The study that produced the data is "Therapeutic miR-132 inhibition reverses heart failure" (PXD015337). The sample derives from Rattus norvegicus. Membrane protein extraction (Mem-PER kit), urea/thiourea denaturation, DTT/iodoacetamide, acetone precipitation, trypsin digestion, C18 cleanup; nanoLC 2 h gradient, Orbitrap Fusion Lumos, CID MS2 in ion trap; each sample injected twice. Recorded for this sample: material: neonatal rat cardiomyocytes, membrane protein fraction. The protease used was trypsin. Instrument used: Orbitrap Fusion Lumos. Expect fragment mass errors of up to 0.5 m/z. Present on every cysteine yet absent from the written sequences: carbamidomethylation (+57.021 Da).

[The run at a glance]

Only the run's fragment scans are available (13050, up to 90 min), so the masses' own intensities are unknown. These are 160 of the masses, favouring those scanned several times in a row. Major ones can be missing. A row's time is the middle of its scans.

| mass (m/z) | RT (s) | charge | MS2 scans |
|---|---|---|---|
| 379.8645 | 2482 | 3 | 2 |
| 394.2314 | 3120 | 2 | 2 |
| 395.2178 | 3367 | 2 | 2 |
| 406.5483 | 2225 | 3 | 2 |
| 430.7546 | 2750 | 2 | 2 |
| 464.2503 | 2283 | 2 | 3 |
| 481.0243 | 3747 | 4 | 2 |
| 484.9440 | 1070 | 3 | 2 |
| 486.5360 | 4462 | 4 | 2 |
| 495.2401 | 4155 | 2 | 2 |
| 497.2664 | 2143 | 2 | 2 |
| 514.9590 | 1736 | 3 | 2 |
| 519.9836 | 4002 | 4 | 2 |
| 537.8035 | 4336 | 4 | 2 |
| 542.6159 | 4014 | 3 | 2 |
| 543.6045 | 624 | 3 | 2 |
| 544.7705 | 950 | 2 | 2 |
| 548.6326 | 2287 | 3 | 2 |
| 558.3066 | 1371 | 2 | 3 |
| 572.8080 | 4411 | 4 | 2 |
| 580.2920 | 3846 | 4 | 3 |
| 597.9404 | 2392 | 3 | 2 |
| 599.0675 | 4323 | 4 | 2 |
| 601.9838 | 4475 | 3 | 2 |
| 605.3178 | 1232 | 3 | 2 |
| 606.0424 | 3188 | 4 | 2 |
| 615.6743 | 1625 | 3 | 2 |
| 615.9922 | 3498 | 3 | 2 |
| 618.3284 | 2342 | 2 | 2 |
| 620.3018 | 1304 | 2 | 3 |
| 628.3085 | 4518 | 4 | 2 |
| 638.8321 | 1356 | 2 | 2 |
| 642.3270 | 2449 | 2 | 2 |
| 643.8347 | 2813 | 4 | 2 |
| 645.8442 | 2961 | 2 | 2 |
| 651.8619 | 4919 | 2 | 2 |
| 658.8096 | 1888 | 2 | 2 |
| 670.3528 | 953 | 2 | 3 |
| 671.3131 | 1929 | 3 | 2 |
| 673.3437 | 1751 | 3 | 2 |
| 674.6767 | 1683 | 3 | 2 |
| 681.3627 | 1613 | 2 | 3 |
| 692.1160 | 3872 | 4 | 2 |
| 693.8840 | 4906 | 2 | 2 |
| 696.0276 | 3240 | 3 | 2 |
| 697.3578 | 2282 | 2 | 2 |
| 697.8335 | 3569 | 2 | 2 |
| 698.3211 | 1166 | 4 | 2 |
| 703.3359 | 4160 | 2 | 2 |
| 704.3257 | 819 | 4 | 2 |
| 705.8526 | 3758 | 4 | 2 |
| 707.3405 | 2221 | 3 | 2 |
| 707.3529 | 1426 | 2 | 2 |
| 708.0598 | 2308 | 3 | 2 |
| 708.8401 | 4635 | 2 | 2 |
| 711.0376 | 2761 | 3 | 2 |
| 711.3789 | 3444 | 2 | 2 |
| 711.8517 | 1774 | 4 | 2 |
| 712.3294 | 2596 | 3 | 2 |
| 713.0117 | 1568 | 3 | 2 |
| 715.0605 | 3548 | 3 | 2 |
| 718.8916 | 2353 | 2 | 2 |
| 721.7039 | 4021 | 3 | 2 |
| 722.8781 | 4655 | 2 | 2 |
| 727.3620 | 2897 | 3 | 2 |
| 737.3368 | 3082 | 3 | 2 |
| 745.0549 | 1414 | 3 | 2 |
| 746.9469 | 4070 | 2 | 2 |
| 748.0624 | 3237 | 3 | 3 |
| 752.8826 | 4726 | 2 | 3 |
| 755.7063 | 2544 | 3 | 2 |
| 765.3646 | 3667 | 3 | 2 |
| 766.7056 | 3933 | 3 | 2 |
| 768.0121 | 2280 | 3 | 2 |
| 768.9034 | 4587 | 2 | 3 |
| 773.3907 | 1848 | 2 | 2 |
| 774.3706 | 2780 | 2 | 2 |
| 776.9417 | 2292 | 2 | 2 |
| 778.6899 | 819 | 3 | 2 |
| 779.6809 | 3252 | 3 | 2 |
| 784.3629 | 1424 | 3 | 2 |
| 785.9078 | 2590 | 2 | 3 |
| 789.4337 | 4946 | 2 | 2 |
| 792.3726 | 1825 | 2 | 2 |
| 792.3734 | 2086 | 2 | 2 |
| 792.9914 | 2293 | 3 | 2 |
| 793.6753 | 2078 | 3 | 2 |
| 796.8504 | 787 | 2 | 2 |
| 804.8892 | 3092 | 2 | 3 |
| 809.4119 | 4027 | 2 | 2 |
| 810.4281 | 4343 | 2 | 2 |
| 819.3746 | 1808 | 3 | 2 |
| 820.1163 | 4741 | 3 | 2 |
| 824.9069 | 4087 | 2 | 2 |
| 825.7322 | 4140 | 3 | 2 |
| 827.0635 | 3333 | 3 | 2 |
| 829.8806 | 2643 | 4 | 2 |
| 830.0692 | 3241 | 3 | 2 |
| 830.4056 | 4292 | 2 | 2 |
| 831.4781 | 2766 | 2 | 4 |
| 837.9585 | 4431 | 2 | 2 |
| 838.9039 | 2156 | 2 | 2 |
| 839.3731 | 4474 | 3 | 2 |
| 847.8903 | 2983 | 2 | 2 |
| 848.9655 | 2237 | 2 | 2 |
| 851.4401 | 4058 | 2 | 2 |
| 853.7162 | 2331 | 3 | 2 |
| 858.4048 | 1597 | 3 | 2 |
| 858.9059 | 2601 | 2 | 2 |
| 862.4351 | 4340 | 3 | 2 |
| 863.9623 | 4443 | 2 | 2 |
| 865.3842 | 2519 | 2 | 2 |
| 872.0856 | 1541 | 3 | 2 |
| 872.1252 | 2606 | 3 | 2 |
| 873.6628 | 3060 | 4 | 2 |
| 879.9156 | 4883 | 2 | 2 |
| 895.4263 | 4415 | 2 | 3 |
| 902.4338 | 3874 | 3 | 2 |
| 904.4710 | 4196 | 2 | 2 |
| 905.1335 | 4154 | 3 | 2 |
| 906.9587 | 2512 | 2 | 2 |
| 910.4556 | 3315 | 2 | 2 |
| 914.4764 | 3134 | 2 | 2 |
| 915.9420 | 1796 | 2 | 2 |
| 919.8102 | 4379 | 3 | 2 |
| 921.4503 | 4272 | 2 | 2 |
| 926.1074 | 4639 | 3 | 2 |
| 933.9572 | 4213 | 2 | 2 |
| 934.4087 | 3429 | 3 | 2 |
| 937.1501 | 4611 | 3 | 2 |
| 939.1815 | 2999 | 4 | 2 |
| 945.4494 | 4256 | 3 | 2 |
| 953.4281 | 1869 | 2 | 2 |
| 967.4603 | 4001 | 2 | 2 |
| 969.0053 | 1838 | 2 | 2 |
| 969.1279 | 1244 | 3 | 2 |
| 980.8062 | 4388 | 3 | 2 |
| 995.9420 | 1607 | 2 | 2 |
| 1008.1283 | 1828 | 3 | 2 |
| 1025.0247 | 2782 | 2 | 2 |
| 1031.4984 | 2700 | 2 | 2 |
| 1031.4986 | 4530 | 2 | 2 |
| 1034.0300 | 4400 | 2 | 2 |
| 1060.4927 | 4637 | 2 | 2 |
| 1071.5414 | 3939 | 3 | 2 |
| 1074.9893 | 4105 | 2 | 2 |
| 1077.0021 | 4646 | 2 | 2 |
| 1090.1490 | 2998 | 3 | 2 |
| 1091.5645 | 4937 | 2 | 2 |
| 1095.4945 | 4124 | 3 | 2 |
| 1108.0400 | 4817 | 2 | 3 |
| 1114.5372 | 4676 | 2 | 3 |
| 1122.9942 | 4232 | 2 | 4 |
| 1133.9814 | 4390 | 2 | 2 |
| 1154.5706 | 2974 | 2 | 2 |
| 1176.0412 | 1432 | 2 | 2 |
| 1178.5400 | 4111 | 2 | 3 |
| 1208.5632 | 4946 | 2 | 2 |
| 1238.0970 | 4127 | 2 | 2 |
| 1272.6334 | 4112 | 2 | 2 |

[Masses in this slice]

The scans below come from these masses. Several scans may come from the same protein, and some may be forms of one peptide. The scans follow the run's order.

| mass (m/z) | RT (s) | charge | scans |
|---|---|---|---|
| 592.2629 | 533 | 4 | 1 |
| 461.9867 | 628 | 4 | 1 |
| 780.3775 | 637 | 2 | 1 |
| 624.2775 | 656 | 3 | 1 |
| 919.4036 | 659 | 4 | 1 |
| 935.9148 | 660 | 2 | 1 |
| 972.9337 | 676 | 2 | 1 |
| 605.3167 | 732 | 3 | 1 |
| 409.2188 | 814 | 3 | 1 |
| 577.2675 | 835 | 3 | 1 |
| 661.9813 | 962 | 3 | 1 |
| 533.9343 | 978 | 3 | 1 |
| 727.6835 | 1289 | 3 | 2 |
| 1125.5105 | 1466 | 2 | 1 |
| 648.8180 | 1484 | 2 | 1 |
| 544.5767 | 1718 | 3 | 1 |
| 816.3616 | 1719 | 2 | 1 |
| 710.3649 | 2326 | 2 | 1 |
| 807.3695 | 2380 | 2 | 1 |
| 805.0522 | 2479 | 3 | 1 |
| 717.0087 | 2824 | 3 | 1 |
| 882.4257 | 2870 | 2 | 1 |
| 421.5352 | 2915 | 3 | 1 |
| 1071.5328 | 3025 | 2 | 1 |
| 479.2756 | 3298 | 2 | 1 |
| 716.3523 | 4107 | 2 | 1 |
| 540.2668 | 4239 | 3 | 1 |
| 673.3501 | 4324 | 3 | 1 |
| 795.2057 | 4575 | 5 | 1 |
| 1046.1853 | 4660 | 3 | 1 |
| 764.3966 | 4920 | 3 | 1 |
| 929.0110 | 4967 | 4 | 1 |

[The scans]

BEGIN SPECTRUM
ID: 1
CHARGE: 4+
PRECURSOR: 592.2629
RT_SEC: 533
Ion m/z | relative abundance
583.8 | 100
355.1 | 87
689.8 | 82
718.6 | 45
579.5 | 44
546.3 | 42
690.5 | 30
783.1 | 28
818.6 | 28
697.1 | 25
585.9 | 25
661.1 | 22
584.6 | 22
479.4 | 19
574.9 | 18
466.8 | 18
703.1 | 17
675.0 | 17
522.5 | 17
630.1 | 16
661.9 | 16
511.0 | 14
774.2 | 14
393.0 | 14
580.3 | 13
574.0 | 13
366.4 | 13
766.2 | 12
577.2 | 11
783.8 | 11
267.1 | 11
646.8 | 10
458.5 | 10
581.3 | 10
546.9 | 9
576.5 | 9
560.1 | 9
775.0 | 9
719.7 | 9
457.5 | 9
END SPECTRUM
Match: RMQNNSAENETAEGEEKGESR
Assignment confidence: 0.90
Source protein: Non-muscle caldesmon (Cald1, Q62736)
Ion assignments: b6²⁺ 366.4; y9²⁺ 511.0; y10²⁺ 546.3; y5 576.5; y13²⁺ 718.6; y14²⁺ 783.1; y15²⁺ 818.6

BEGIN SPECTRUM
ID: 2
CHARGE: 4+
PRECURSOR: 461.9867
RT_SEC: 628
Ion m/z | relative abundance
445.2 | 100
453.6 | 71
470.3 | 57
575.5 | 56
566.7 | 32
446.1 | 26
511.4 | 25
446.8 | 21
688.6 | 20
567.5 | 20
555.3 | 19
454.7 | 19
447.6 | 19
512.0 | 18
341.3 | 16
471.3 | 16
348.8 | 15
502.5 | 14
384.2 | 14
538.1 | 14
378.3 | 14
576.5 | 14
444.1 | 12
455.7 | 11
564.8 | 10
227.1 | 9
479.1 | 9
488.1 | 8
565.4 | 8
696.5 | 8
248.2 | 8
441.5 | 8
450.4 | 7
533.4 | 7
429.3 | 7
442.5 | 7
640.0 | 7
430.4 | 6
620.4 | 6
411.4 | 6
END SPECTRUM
Match: RALEPEQEAGHHIETK
Assignment confidence: 0.99
Source protein: Cell growth regulator with EF hand domain protein 1 (Cgref1, P97586)
Ion assignments: y2 248.2; b3 341.3; b6²⁺ 348.8; y10³⁺ 384.2; y7²⁺ 411.4; y8²⁺ 446.8; b4 470.3; b4 M+1 471.3; y13³⁺ or y9-H2O²⁺ 502.5; y9²⁺ 511.4; y10²⁺ 575.5; y11²⁺ 640.0; y12²⁺ 688.6; b6 696.5

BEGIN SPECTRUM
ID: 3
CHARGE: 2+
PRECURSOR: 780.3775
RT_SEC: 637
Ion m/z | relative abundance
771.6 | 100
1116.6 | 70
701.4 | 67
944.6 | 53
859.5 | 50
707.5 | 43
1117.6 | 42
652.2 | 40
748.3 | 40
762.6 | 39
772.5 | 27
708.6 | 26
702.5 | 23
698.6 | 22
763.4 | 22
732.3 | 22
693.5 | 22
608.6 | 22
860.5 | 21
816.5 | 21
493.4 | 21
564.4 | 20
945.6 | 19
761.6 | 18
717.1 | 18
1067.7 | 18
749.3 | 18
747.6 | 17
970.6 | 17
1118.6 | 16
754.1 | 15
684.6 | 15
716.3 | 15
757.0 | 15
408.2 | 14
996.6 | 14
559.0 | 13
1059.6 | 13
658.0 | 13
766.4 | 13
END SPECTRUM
Match: GSLSVGDKDHACSVK
Assignment confidence: 0.99
Source protein: Prostacyclin synthase (Ptgis, Q62969)
Ion assignments: y4 493.4; y10²⁺ 559.0; y5 564.4; y11²⁺ 608.6; y12²⁺ 652.2; b13²⁺ 658.0; y6 701.4; y6 M+1 702.5; b14²⁺ 707.5; precursor-H2O²⁺ 771.6; y7 816.5; b9 859.5; b9 M+1 860.5; y8 944.6; y8 M+1 945.6; b10 996.6; y9 1059.6; b11 1067.7; y10 1116.6; y10 M+1 1117.6

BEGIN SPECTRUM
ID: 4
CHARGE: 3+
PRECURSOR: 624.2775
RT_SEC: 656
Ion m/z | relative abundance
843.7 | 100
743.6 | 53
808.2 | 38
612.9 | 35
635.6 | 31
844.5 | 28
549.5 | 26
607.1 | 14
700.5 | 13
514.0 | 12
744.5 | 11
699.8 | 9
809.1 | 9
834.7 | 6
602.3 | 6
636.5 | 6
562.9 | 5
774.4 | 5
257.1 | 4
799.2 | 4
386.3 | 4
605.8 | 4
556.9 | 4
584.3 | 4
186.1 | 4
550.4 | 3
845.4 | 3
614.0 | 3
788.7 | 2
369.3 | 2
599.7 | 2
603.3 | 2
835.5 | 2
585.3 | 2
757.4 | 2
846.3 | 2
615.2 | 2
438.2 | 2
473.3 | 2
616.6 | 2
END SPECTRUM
Match: GQAESEGDAPGPREDAER
Assignment confidence: 0.90
Source protein: Cell growth regulator with EF hand domain protein 1 (Cgref1, P97586)
Ion assignments: b2 186.1; b3 257.1; b4 386.3; y9²⁺ 514.0; y10²⁺ 549.5; b6-H2O 584.3; y11²⁺ 607.1; y12²⁺ 635.6; y13²⁺ 699.8; y14²⁺ 743.6; b8 774.4; y15²⁺ 808.2; y16²⁺ 843.7; b9 845.4

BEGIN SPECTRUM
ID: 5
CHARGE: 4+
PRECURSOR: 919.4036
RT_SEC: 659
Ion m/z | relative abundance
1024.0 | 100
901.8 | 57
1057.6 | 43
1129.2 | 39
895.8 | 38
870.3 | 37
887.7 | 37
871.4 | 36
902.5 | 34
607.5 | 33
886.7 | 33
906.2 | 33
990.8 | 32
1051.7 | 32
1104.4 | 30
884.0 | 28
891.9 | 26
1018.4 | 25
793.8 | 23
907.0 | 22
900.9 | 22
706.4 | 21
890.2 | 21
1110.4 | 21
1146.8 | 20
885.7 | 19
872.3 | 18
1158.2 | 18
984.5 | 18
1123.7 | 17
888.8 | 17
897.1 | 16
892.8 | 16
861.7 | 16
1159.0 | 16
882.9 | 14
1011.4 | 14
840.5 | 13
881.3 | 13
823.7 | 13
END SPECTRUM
Match: SNSGVSHQNSSTSEGDRSVCSQSSSNSSQVTSAGSGK
Assignment confidence: 0.90
Source protein: CDKN2A-interacting protein (Cdkn2aip, Q5U2X0)
Ion assignments: y7 607.5; y8 706.4; b23³⁺ 793.8; b29³⁺ 990.8; b22²⁺ 1146.8

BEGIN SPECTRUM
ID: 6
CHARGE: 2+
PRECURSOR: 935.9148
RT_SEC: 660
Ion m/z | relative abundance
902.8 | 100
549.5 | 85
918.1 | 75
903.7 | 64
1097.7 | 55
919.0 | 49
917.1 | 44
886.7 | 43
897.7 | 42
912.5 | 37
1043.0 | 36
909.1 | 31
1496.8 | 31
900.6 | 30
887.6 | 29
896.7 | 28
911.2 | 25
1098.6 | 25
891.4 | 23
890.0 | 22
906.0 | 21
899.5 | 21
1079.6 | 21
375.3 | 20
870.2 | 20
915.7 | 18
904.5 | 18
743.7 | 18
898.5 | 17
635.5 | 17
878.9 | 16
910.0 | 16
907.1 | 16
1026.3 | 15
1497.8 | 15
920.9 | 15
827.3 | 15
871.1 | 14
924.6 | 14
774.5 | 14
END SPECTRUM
The same neutral mass as scan 4, at another charge and at about the same time. The peaks in common include scan 4's b8, y10²⁺, y12²⁺ and y14²⁺.
Match: GQAESEGDAPGPREDAER
Assignment confidence: 0.90
Source protein: Cell growth regulator with EF hand domain protein 1 (Cgref1, P97586)
Ion assignments: y3 375.3; y10²⁺ 549.5; y12²⁺ 635.5; y14²⁺ 743.7; b8 774.5; b9-H2O 827.3; b10-H2O 924.6; y10-H2O or b12-NH3 1079.6; y10 1097.7; y10 M+1 1098.6; b15 1496.8; b15 M+1 1497.8

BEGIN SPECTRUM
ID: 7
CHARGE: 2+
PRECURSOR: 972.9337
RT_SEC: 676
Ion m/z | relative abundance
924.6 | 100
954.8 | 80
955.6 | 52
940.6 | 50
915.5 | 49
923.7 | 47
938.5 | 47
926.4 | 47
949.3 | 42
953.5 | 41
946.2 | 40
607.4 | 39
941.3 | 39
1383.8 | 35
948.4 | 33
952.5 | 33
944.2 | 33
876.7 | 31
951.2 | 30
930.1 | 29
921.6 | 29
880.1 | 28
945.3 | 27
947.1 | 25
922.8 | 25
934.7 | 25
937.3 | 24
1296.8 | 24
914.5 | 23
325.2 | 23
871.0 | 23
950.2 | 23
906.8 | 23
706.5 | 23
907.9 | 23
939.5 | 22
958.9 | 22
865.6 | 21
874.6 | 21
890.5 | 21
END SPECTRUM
Match: SVCSQSSSNSSQVTSAGSGK
Assignment confidence: 0.90
Source protein: CDKN2A-interacting protein (Cdkn2aip, Q5U2X0)
Ion assignments: y7 607.4; y8 706.5; y18-H2O²⁺ 871.0; y18²⁺ 880.1; y10 921.6; b9 937.3; y14 1296.8; y15 1383.8

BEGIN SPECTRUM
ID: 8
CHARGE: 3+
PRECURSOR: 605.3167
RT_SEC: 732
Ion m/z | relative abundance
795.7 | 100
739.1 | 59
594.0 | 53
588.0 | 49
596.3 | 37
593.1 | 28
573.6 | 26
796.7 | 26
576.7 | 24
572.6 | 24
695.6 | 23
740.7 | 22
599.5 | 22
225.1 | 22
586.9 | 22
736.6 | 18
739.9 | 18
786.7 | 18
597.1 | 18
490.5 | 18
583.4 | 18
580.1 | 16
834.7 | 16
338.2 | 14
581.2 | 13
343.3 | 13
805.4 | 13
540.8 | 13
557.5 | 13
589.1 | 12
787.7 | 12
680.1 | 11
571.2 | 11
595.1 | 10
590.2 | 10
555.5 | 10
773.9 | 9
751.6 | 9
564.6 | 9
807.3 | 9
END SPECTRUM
Match: SHLSGNPQNQGHTLPVK
Assignment confidence: 0.99
Source protein: Mitochondrial ribonuclease P catalytic subunit (Prorp, B5DF07)
Ion assignments: b2 225.1; b3 338.2; y3 343.3; y5 557.5; y16³⁺ 576.7; b6 596.3; precursor-H2O³⁺ 599.5; b13²⁺ 680.1; y13²⁺ 695.6; b14²⁺ 736.6; y14²⁺ 739.1; y7 751.6; y15²⁺ 795.7; b16²⁺ 834.7

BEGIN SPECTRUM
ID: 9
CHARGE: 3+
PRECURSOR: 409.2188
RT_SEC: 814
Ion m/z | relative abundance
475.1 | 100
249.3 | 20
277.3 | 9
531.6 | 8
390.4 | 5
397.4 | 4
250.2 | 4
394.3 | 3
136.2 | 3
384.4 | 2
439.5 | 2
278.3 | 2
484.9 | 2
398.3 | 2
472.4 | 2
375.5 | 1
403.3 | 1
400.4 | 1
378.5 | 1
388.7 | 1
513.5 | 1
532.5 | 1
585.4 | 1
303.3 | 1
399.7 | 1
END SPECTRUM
Match: KEKPTGSTSYK
Assignment confidence: 0.90
Source protein: Sperm associated antigen 17 (Spag17, D3ZXP4)
Ion assignments: Y immonium 136.2; b8³⁺ 277.3; y3 397.4

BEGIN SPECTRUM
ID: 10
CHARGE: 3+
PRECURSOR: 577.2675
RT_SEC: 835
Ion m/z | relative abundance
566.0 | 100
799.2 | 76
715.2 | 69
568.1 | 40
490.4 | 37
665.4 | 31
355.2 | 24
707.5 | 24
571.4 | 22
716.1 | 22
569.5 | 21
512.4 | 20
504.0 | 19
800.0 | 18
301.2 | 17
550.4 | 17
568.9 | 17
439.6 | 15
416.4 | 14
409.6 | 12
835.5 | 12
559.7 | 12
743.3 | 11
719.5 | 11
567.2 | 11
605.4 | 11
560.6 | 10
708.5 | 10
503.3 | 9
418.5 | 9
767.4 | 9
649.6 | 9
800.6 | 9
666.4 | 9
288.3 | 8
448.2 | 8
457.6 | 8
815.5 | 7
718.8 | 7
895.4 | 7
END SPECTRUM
Match: QADHEEGQQQYQLR
Assignment confidence: 0.99
Source protein: Golgi integral membrane protein 4 (Golim4, Q5BJK8)
Ion assignments: y2 288.3; y3 416.4; y6²⁺ 418.5; b8²⁺ 448.2; b9-H2O²⁺ 503.3; b9²⁺ 512.4; precursor-H2O³⁺ 571.4; y5 707.5; b7 767.4; y6 835.5; b8 895.4

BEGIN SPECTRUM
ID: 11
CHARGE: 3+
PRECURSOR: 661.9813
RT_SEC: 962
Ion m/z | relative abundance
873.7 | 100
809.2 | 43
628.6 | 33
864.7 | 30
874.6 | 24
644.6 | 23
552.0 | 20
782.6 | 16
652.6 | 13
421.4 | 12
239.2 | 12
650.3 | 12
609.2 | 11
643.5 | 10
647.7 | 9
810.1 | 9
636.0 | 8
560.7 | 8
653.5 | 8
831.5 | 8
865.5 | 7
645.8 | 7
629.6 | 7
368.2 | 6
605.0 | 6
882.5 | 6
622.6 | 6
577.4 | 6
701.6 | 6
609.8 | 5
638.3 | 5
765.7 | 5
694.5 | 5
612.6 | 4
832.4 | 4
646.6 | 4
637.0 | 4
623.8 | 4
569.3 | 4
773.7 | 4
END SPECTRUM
Match: THESQALDRDHSADVFR
Assignment confidence: 0.99
Source protein: Prostacyclin synthase (Ptgis, Q62969)
Ion assignments: b2 239.2; b3 368.2; y3 421.4; y9²⁺ 552.0; b10²⁺ 577.4; y10²⁺ 609.2; y16³⁺ 628.6; y6 694.5; y12²⁺ 701.6; y13²⁺ 765.7; b14²⁺ 782.6; y14²⁺ 809.2; y7 831.5; y7 M+1 832.4; y15²⁺ 873.7; b8 882.5

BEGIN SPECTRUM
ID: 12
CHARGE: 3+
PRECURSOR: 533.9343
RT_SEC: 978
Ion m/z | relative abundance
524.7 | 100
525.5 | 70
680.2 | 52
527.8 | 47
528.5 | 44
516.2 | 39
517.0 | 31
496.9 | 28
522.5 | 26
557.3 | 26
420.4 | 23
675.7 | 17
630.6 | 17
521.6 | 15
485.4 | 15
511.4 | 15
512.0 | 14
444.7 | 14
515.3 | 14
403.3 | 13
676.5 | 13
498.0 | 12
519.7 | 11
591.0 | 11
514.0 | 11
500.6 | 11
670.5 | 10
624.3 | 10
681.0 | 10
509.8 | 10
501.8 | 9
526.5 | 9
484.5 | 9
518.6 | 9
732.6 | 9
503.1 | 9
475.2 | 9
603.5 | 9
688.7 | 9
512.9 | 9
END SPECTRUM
Match: HSEVTGTAFIHGTSR
Assignment confidence: 0.90
Source protein: Ankyrin repeat and LEM domain-containing protein 2 (Ankle2, Q7TP65)
Ion assignments: y4 420.4; y8²⁺ 444.7; b10²⁺ 522.5; y5 557.3; b11²⁺ 591.0; y13²⁺ 688.7

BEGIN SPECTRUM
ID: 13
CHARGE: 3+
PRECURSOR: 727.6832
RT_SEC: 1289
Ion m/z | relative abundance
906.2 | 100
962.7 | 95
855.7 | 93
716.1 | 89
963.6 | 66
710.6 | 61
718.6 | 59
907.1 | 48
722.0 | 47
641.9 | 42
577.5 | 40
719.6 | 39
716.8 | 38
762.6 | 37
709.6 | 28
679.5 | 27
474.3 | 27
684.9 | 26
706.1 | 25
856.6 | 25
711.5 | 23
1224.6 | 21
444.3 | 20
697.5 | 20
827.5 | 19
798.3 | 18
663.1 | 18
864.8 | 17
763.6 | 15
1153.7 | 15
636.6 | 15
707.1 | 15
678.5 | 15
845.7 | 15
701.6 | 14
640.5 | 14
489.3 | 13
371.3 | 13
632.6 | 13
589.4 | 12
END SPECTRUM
Match: EKLTGELQEGQQNHDAMPR
Assignment confidence: 0.99
Source protein: Golgi integral membrane protein 4 (Golim4, Q5BJK8)
Ion assignments: b3 371.3; a4 444.3; y4 474.3; y10²⁺ 577.5; y5 589.4; b6-H2O 640.5; y11²⁺ 641.9; y18³⁺ 684.9; y12²⁺ 706.1; precursor-H2O³⁺ 722.0; y13²⁺ 762.6; y15²⁺ 855.7; y16²⁺ 906.2; y17²⁺ 962.7; y10 1153.7

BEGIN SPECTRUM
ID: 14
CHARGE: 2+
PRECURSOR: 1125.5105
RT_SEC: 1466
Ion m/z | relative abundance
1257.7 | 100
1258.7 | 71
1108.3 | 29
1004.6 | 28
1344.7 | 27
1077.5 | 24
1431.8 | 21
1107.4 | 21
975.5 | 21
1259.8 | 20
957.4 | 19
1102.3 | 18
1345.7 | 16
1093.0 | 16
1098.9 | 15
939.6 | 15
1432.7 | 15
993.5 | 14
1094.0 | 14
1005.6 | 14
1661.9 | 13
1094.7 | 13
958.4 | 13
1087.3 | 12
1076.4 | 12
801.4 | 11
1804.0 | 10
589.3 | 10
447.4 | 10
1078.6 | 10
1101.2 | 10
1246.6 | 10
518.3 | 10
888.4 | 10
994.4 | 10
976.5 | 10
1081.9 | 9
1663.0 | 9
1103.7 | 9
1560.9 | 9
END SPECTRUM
Match: ASVDSETESSPGVNETAAASGQR
Assignment confidence: 0.99
Source protein: mRNA cap guanine-N(7) methyltransferase (Rnmt, Q5U2U7)
Ion assignments: y4 447.4; y5 518.3; b6 or y6 589.3; b8-H2O 801.4; b9-H2O 888.4; y19²⁺ 939.6; b10-H2O 975.5; b10-H2O M+1 976.5; b10 993.5; b10 M+1 994.4; y10 1004.6; y10 M+1 1005.6; y11 1103.7; b13 1246.6; y13 1257.7; y13 M+1 1258.7; y14 1344.7; y14 M+1 1345.7; y15 1431.8; y15 M+1 1432.7; y16 1560.9; y17 1661.9; y17 M+1 1663.0; b19 1804.0

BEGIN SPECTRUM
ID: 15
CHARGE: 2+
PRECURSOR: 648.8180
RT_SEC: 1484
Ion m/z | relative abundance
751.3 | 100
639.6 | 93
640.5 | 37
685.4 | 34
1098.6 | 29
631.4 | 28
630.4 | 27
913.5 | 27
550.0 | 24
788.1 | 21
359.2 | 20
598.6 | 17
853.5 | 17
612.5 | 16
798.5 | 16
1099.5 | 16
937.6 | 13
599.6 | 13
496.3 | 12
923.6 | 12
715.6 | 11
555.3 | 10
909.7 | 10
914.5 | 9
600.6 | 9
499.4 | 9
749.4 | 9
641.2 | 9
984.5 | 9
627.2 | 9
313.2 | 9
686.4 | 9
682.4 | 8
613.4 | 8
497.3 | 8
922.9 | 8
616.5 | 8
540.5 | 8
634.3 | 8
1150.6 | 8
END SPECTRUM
Match: VVNADISCQYK
Assignment confidence: 0.99
Source protein: Peptidylglycine alpha-amidating monooxygenase (Pam, P14925)
Ion assignments: b3 313.2; b5 499.4; y9²⁺ 550.0; b6 612.5; b6 M+1 613.4; precursor-H2O²⁺ 639.6; b7-NH3 682.4; y5 685.4; y5 M+1 686.4; y6 798.5; y7 913.5; y7 M+1 914.5; y8 984.5; y9 1098.6; y9 M+1 1099.5; b10 1150.6

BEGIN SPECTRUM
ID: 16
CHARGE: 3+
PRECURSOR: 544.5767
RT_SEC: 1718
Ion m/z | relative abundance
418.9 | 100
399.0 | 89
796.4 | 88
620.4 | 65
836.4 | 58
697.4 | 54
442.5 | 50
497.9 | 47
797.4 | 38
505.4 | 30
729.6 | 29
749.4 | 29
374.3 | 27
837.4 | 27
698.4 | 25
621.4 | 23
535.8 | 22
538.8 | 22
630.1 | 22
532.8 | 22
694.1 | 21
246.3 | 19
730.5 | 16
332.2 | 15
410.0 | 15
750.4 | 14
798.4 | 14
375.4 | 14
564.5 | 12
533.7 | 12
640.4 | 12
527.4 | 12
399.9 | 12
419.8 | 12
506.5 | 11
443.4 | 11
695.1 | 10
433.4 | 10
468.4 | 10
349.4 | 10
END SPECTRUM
Match: HLEEMGVSEDMQAR
Assignment confidence: 0.99
Source protein: Prostacyclin synthase (Ptgis, Q62969)
Ion assignments: y2 246.3; b6²⁺ 349.4; y3 374.3; b7²⁺ 399.0; y7-H2O²⁺ 410.0; y7²⁺ 418.9; b8-H2O²⁺ 433.4; b8²⁺ 442.5; y8²⁺ 468.4; b9-H2O²⁺ 497.9; y4 505.4; y4 M+1 506.5; precursor-H2O³⁺ 538.8; b10²⁺ 564.5; y5 620.4; y5 M+1 621.4; b11²⁺ 630.1; b5 640.4; b12²⁺ 694.1; b6 697.4; b6 M+1 698.4; b13²⁺ 729.6; y6 749.4; y6 M+1 750.4; b7 796.4; b7 M+1 797.4; y7 836.4; y7 M+1 837.4

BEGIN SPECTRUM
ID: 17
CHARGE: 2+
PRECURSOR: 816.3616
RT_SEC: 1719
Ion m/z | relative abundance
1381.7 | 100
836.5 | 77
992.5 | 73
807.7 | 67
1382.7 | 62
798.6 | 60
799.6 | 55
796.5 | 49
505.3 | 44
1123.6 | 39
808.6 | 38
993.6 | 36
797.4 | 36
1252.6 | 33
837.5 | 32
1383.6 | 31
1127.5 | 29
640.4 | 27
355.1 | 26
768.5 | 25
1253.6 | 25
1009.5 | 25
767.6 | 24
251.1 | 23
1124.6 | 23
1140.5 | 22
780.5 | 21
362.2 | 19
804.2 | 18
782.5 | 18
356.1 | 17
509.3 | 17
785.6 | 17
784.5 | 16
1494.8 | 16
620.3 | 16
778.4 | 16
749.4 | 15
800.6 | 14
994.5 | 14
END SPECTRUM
Same neutral mass as scan 16, at another charge and at about the same time. Shared peaks include scan 16's b5, b7, y4, y5, y6 and y7.
Match: HLEEMGVSEDMQAR
Assignment confidence: 0.99
Source protein: Prostacyclin synthase (Ptgis, Q62969)
Ion assignments: b2 251.1; b3-H2O 362.2; y4 505.3; b4 509.3; y5 620.3; b5 640.4; y6 749.4; b7-H2O 778.4; b7 796.5; precursor-H2O²⁺ 807.7; y7 836.5; y7 M+1 837.5; y9 992.5; y9 M+1 993.6; y10 1123.6; y10 M+1 1124.6; b10 1127.5; y11 1252.6; y11 M+1 1253.6; y12 1381.7; y12 M+1 1382.7; y13 1494.8

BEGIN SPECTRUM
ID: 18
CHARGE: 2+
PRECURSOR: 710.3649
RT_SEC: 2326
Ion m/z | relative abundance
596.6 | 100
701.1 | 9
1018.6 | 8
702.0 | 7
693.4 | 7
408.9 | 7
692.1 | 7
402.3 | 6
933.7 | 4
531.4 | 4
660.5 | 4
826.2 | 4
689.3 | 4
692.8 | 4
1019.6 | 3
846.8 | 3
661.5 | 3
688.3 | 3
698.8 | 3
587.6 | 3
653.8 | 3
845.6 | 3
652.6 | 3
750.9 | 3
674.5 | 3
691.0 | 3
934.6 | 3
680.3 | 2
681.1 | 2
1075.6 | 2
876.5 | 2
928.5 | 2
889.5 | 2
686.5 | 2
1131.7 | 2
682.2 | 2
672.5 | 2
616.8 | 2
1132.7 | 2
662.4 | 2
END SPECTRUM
Match: IDVFEREEIGGR
Assignment confidence: 0.99
Source protein: Prenylcysteine oxidase 1 (Pcyox1, Q99ML5)
Ion assignments: y4 402.3; y5 531.4; y10²⁺ 596.6; y6 660.5; precursor-H2O²⁺ 701.1; b7 889.5; y8-NH3 928.5; b8 1018.6; b8 M+1 1019.6; y9-NH3 1075.6; b9 1131.7

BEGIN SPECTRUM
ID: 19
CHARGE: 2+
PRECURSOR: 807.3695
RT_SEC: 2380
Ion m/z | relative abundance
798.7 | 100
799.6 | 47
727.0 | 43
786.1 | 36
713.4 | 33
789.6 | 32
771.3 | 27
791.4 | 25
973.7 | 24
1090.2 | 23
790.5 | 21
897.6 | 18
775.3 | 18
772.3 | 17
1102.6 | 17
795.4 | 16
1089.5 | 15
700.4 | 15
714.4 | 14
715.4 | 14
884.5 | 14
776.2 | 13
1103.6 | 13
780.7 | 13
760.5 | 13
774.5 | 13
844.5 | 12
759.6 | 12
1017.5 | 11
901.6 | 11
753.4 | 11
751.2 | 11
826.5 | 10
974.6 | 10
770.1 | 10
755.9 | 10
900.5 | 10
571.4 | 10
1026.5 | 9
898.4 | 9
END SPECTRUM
Match: QMQEAEAIYQSGMK
Assignment confidence: 0.90
Source protein: Protein sel-1 homolog 1 (Sel1l, Q80Z70)
Ion assignments: b5-NH3 571.4; y6 713.4; y6 M+1 714.4; b7-NH3 771.3; b7-NH3 M+1 772.3; precursor-H2O²⁺ 798.7; y7 826.5; y8 897.6; y8 M+1 898.4; y9 1026.5

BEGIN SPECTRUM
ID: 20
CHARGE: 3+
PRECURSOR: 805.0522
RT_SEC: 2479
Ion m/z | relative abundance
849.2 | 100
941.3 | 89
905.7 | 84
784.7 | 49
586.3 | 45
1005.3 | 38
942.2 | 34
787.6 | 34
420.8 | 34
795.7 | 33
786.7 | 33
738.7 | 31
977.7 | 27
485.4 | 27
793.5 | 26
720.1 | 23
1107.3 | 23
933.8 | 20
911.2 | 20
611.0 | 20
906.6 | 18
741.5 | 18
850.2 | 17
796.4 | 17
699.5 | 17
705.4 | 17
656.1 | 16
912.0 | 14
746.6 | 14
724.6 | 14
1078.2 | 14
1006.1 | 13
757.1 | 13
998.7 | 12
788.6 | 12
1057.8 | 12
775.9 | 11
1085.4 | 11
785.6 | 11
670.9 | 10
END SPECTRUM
Match: EAGFQALEEQNQVEPREPEGR
Assignment confidence: 0.99
Source protein: Golgi integral membrane protein 4 (Golim4, Q5BJK8)
Ion assignments: y7²⁺ 420.8; y8²⁺ 485.4; b6-H2O 586.3; y11²⁺ 656.1; y12²⁺ 720.1; y19³⁺ 738.7; y13²⁺ 784.7; b14²⁺ 787.6; y14²⁺ 849.2; y15²⁺ 905.7; y16²⁺ 941.3; y17²⁺ 1005.3; b10-H2O 1085.4; y19²⁺ 1107.3

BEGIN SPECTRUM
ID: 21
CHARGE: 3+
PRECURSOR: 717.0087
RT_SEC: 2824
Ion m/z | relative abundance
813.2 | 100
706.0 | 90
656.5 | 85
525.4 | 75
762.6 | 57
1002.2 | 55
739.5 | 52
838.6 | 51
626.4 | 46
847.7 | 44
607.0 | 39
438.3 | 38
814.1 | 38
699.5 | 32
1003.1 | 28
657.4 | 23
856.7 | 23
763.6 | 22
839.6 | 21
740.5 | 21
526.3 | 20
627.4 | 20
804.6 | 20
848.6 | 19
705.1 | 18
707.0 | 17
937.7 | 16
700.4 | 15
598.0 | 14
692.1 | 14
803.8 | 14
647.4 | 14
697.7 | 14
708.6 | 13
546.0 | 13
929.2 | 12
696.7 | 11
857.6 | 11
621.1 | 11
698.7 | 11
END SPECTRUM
Match: SGRYEMEETEVVITSYQK
Assignment confidence: 0.90
Source protein: Non-muscle caldesmon (Cald1, Q62736)
Ion assignments: y3 438.3; y4 525.4; y4 M+1 526.3; b10-H2O²⁺ 598.0; b10²⁺ 607.0; y5 626.4; y5 M+1 627.4; b11-H2O²⁺ 647.4; b11²⁺ 656.5; b12²⁺ 706.0; y6 739.5; y6 M+1 740.5; b13²⁺ 762.6; b14²⁺ 813.2; y7 838.6; y7 M+1 839.6; b15²⁺ 856.7; b16-H2O²⁺ 929.2; y8 937.7; b17²⁺ 1002.2

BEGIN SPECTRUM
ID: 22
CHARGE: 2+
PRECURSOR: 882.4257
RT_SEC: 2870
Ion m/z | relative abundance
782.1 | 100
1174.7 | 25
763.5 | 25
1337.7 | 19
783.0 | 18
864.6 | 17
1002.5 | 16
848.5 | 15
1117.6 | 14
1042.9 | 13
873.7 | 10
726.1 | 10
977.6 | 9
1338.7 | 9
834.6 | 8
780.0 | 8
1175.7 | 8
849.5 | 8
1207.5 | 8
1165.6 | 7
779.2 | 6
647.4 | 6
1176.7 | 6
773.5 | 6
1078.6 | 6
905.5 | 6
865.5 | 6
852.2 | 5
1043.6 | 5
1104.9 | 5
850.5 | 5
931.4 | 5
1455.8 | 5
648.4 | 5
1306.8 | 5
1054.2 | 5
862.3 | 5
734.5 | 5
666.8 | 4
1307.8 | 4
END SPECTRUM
Match: TVLLGDSTEGGSGWQEK
Assignment confidence: 0.99
Source protein: Prostacyclin synthase (Ptgis, Q62969)
Ion assignments: y5 647.4; y14²⁺ 726.1; y6 734.5; y15²⁺ 782.1; y8 848.5; y8 M+1 849.5; precursor-H2O²⁺ 873.7; y9 977.6; y10 1078.6; b12 1117.6; y11 1165.6; b13 1174.7; b13 M+1 1175.7; y13 1337.7; y13 M+1 1338.7

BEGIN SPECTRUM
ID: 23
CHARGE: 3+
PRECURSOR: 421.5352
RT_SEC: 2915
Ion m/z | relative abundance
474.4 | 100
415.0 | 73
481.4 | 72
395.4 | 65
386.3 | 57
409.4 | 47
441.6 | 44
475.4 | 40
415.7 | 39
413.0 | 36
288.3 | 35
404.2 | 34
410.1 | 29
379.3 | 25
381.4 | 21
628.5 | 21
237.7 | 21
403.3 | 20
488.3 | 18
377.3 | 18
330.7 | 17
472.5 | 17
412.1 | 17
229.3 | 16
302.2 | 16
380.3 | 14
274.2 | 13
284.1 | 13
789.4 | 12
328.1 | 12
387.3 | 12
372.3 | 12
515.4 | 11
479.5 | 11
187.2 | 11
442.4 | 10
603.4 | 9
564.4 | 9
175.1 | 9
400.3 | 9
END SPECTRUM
Match: DWRDSEWIR
Assignment confidence: 0.99
Source protein: CD151 antigen (Cd151, Q9QZA6)
Ion assignments: y1 175.1; y3²⁺ 237.7; a2 274.2; b2-H2O 284.1; y2 288.3; b2 or y4²⁺ 302.2; b5²⁺ 330.7; b6-H2O²⁺ 386.3; b6²⁺ 395.4; y6²⁺ 403.3; precursor-H2O³⁺ 415.7; y3 474.4; y3 M+1 475.4; y7²⁺ 481.4; b7²⁺ 488.3; y4 603.4; b6 789.4

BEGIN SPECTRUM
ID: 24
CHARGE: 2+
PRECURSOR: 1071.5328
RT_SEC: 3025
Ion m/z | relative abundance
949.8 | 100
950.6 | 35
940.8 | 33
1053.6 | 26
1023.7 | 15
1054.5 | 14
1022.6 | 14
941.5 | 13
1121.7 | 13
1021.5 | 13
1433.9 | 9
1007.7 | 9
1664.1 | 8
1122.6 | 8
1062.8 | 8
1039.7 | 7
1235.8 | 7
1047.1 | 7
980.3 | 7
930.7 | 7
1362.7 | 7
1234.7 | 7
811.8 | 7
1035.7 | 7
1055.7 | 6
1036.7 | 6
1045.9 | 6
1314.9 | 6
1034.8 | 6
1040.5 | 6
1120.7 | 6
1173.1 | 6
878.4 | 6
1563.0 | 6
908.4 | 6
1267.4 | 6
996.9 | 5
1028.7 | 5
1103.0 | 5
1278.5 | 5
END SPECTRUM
Match: IMPHTEAQIVNMETGELTK
Assignment confidence: 0.99
Source protein: Medium-chain acyl-CoA ligase ACSF2, mitochondrial (Acsf2, Q499N5)
Ion assignments: y17-H2O²⁺ 940.8; y17²⁺ 949.8; b9 1021.5; y9 1022.6; precursor-H2O²⁺ 1062.8; b10 1120.7; y10 1121.7; y10 M+1 1122.6; y12 1362.7; y13 1433.9; y14 1563.0; y15 1664.1

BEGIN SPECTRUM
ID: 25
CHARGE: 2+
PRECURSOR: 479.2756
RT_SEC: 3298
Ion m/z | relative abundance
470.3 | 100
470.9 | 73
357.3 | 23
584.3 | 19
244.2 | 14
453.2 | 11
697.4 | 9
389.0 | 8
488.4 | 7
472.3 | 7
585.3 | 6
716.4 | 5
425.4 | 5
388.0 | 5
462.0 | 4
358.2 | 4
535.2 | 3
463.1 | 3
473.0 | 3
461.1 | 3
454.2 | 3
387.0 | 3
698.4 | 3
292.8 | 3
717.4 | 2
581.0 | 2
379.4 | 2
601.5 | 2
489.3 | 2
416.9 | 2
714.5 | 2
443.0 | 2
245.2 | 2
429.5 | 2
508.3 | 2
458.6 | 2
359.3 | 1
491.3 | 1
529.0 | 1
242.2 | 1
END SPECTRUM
Match: QLDLMLPK
Assignment confidence: 0.99
Source protein: Prostacyclin synthase (Ptgis, Q62969)
Ion assignments: y2 244.2; y3 or b3 357.3; b4-NH3 453.2; b4-NH3 M+1 454.2; y4 488.4; y4 M+1 489.3; b5-NH3 584.3; b5-NH3 M+1 585.3; b6-NH3 697.4; y6 716.4; y6 M+1 717.4

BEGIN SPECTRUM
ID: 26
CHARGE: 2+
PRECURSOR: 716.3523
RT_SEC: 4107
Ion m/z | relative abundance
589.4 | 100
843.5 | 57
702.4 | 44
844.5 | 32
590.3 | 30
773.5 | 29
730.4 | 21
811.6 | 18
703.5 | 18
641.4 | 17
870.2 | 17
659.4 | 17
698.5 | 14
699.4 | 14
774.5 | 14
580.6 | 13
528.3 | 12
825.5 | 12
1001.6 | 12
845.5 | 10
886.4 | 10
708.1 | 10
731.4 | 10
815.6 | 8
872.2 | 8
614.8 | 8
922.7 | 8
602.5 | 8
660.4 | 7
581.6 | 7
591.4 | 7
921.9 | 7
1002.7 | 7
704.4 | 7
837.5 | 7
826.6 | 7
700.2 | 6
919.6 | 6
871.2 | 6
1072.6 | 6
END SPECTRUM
Match: EVMADLALPMADR
Assignment confidence: 0.99
Source protein: Prostacyclin synthase (Ptgis, Q62969)
Ion assignments: b5-H2O 528.3; y5 589.4; y5 M+1 590.3; y11²⁺ 602.5; b6-H2O 641.4; b6 659.4; b6 M+1 660.4; y6 702.4; y6 M+1 703.5; b7 730.4; b7 M+1 731.4; y7 773.5; y7 M+1 774.5; b8-H2O 825.5; b8-H2O M+1 826.6; b8 843.5; b8 M+1 844.5; y8 886.4; y9 1001.6; y9 M+1 1002.7; y10 1072.6

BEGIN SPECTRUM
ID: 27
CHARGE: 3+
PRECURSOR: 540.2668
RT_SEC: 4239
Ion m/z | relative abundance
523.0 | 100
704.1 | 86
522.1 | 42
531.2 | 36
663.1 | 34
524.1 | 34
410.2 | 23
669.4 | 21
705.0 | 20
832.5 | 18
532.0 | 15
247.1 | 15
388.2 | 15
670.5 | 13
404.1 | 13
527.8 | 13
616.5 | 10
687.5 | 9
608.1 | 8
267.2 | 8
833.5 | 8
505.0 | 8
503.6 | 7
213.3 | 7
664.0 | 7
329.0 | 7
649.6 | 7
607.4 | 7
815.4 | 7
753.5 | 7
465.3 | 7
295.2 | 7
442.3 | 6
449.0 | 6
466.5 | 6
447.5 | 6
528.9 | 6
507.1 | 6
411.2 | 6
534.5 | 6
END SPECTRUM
Match: (pyro)-QGIEM(ox)EKVMQELGK
Assignment confidence: 0.65
Source protein: FERRY endosomal RAB5 effector complex subunit 3 (Ferry3, D4A770), if the peptide is right
Ion assignments: b9²⁺ 523.0; y9²⁺ 531.2; precursor-H2O³⁺ 534.5; y11²⁺ or b6-H2O 669.4; b6 or y6-H2O 687.5; b7 815.4

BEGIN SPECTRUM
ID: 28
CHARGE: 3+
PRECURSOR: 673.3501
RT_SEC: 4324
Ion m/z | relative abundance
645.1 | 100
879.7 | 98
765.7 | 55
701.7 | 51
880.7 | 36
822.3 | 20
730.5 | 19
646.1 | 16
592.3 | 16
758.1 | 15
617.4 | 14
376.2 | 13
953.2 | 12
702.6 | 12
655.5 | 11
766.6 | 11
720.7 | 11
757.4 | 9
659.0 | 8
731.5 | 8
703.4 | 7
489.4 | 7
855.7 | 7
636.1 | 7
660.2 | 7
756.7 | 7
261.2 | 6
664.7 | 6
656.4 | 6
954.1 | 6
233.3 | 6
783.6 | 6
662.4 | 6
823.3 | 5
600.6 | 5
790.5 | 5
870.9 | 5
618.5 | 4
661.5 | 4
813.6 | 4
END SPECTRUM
Match: IFDLQLPNFNPSEEKAR
Assignment confidence: 0.90
Source protein: Prostacyclin synthase (Ptgis, Q62969)
Ion assignments: a2 233.3; b2 261.2; b3 376.2; b4 489.4; b5 617.4; b5 M+1 618.5; y11²⁺ 645.1; y12²⁺ 701.7; b6 730.5; b6 M+1 731.5; y13²⁺ 765.7; y14²⁺ 822.3; y15²⁺ 879.7; y16²⁺ 953.2

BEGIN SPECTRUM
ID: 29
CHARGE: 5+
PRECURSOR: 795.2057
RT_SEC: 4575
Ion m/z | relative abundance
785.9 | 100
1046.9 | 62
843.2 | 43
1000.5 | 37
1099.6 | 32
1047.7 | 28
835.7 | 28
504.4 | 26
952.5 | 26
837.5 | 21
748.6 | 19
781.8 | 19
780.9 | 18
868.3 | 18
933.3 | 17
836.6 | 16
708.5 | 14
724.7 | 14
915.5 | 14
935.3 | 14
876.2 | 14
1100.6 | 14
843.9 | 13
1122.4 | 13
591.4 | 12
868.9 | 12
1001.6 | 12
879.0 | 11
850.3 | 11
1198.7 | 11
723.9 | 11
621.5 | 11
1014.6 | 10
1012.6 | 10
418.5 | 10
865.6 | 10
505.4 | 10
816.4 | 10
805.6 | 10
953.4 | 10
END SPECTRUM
Match: TIKHELLPSVNDVIAVGPSHFYATNDHYFSDPFLK
Assignment confidence: 0.90
Source protein: Serum paraoxonase/arylesterase 2 (Pon2, Q6AXM8)
Ion assignments: b7²⁺ 418.5; y4 504.4; y4 M+1 505.4; y19³⁺ 748.6; b7 835.7; b7 M+1 836.6; y22³⁺ 843.2; b16²⁺ 865.6; b8-NH3 915.5; y28³⁺ 1046.9; y19²⁺ or y30³⁺ 1122.4

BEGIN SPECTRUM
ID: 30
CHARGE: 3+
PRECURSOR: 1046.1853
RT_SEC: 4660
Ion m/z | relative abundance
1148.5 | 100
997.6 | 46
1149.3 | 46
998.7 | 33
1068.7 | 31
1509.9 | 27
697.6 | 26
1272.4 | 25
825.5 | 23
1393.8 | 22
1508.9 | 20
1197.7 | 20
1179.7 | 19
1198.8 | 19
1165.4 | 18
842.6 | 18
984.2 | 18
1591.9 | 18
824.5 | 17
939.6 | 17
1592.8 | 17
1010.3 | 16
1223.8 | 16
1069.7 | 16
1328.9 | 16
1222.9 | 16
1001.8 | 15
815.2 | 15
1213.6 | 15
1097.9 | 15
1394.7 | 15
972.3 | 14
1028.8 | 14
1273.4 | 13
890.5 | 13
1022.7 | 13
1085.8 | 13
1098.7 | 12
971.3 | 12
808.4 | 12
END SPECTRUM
Match: NSVSQNLVTINSGSNIDPVEAPEGYVAFSK
Assignment confidence: 0.90
Source protein: Transferrin receptor protein 1 (Tfrc, Q99376)
Ion assignments: b16²⁺ 815.2; b8-H2O 824.5; b8-NH3 825.5; b8 842.6; y19²⁺ 984.2; y9 997.6; y9 M+1 998.7; y10 1068.7; y10 M+1 1069.7; y21²⁺ 1097.9; y22²⁺ 1148.5; y11-H2O 1179.7; y11 1197.7; y11 M+1 1198.8; y13 1393.8; y13 M+1 1394.7; y14 1508.9

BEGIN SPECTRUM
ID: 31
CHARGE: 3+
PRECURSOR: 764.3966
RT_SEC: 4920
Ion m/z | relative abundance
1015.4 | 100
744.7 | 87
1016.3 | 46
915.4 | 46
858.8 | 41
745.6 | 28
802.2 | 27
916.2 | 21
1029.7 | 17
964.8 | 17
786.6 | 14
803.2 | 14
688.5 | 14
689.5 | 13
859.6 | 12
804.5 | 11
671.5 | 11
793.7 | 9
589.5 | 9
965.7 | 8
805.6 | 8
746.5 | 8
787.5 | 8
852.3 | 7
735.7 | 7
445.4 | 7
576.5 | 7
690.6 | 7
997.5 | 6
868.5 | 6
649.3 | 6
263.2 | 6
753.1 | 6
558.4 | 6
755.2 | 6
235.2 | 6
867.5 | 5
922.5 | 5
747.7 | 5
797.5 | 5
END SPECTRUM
Match: YVTVLLDPHSYDTVVWDLR
Assignment confidence: 0.99
Source protein: Prostacyclin synthase (Ptgis, Q62969)
Ion assignments: a2 235.2; b2 263.2; b4-H2O 445.4; b5-H2O 558.4; b5 576.5; y4 589.5; b6-H2O or y5-NH3 671.5; y5 688.5; y12²⁺ 744.7; b13²⁺ 753.1; b7-H2O 786.6; b14-H2O²⁺ or y13-NH3²⁺ 793.7; y13²⁺ 802.2; b7 804.5; y14²⁺ 858.8; y15²⁺ 915.4; y16²⁺ 964.8; y17²⁺ 1015.4

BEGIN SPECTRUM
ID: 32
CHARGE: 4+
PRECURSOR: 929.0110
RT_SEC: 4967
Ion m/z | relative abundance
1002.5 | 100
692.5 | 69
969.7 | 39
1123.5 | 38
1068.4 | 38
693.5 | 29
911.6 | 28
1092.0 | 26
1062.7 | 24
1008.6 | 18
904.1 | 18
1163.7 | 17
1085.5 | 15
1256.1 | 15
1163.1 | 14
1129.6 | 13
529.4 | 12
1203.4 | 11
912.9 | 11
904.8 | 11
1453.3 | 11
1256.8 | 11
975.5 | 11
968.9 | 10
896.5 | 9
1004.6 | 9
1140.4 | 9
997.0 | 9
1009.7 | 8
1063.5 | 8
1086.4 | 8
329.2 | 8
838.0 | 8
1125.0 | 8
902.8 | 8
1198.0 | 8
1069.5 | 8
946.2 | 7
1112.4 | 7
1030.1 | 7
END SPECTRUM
Match: LLDAVDTYIPVPTRDLEKPFLLPVESVYSIPGR
Assignment confidence: 0.90
Source protein: Elongation factor Tu, mitochondrial (Tufm, P85834)
Ion assignments: y3 329.2; y5 529.4; y6 692.5; y6 M+1 693.5; y24³⁺ 904.1; b25³⁺ 946.2; b9 1004.6; y30³⁺ 1125.0; y31³⁺ 1163.1; b22²⁺ 1256.1; b26-H2O²⁺ or b26-NH3²⁺ 1453.3

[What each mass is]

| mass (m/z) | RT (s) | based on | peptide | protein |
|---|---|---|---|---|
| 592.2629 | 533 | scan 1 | RMQNNSAENETAEGEEKGESR | Cald1 |
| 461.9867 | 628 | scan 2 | RALEPEQEAGHHIETK | Cgref1 |
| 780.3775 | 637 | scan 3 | GSLSVGDKDHACSVK | Ptgis |
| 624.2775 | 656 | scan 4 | GQAESEGDAPGPREDAER | Cgref1 |
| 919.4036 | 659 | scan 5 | SNSGVSHQNSSTSEGDRSVCSQSSSNSSQVTSAGSGK | Cdkn2aip |
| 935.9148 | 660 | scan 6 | GQAESEGDAPGPREDAER | Cgref1 |
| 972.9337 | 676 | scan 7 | SVCSQSSSNSSQVTSAGSGK | Cdkn2aip |
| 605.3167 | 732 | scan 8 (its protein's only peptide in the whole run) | SHLSGNPQNQGHTLPVK | Prorp (rests on one peptide) |
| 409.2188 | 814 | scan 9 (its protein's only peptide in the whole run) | KEKPTGSTSYK | Spag17 (rests on one peptide) |
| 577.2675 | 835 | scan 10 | QADHEEGQQQYQLR | Golim4 |
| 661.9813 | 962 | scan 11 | THESQALDRDHSADVFR | Ptgis |
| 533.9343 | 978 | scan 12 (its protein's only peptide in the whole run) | HSEVTGTAFIHGTSR | Ankle2 (rests on one peptide) |
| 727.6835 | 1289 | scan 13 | EKLTGELQEGQQNHDAMPR | Golim4 |
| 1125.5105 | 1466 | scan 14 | ASVDSETESSPGVNETAAASGQR | Rnmt |
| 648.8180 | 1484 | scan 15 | VVNADISCQYK | Pam |
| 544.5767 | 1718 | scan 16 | HLEEMGVSEDMQAR | Ptgis |
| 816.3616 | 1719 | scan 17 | HLEEMGVSEDMQAR | Ptgis |
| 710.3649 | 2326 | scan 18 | IDVFEREEIGGR | Pcyox1 |
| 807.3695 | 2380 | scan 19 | QMQEAEAIYQSGMK | Sel1l |
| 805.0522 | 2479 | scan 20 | EAGFQALEEQNQVEPREPEGR | Golim4 |
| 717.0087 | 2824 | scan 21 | SGRYEMEETEVVITSYQK | Cald1 |
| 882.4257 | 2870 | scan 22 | TVLLGDSTEGGSGWQEK | Ptgis |
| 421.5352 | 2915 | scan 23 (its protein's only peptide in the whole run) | DWRDSEWIR | Cd151 (rests on one peptide) |
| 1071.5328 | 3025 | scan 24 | IMPHTEAQIVNMETGELTK | Acsf2 |
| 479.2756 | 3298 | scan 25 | QLDLMLPK | Ptgis |
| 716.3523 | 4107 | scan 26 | EVMADLALPMADR | Ptgis |
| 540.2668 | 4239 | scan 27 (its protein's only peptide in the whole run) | (pyro)-QGIEM(ox)EKVMQELGK (uncertain) | Ferry3, if the peptide is right (rests on one peptide) |
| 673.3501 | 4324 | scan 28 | IFDLQLPNFNPSEEKAR | Ptgis |
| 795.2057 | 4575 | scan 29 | TIKHELLPSVNDVIAVGPSHFYATNDHYFSDPFLK | Pon2 |
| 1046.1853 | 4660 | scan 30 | NSVSQNLVTINSGSNIDPVEAPEGYVAFSK | Tfrc |
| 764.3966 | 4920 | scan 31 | YVTVLLDPHSYDTVVWDLR | Ptgis |
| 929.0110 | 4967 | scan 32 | LLDAVDTYIPVPTRDLEKPFLLPVESVYSIPGR | Tufm |

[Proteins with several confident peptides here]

- Scans 1 and 21: 2 peptides of Non-muscle caldesmon (Cald1, Q62736). These scans cover residues 130-168 of its 531 residues.
- Scans 2, 4 and 6: 2 peptides of Cell growth regulator with EF hand domain protein 1 (Cgref1, P97586). These scans cover residues 197-212 and 224-241 of its 281 residues.
- Scans 3, 11, 16, 17, 22, 25, 26, 28 and 31: 8 peptides of Prostacyclin synthase (Ptgis, Q62969). These scans cover residues 74-92, 108-124, 147-163, 190-206, 210-217, 221-235, 263-276 and 361-373 of its 501 residues.
- Scans 5 and 7: 2 peptides of CDKN2A-interacting protein (Cdkn2aip, Q5U2X0). These scans cover residues 186-222 of its 570 residues.
- Scans 10, 13 and 20: 3 peptides of Golgi integral membrane protein 4 (Golim4, Q5BJK8). These scans cover residues 246-264, 277-297 and 425-438 of its 653 residues.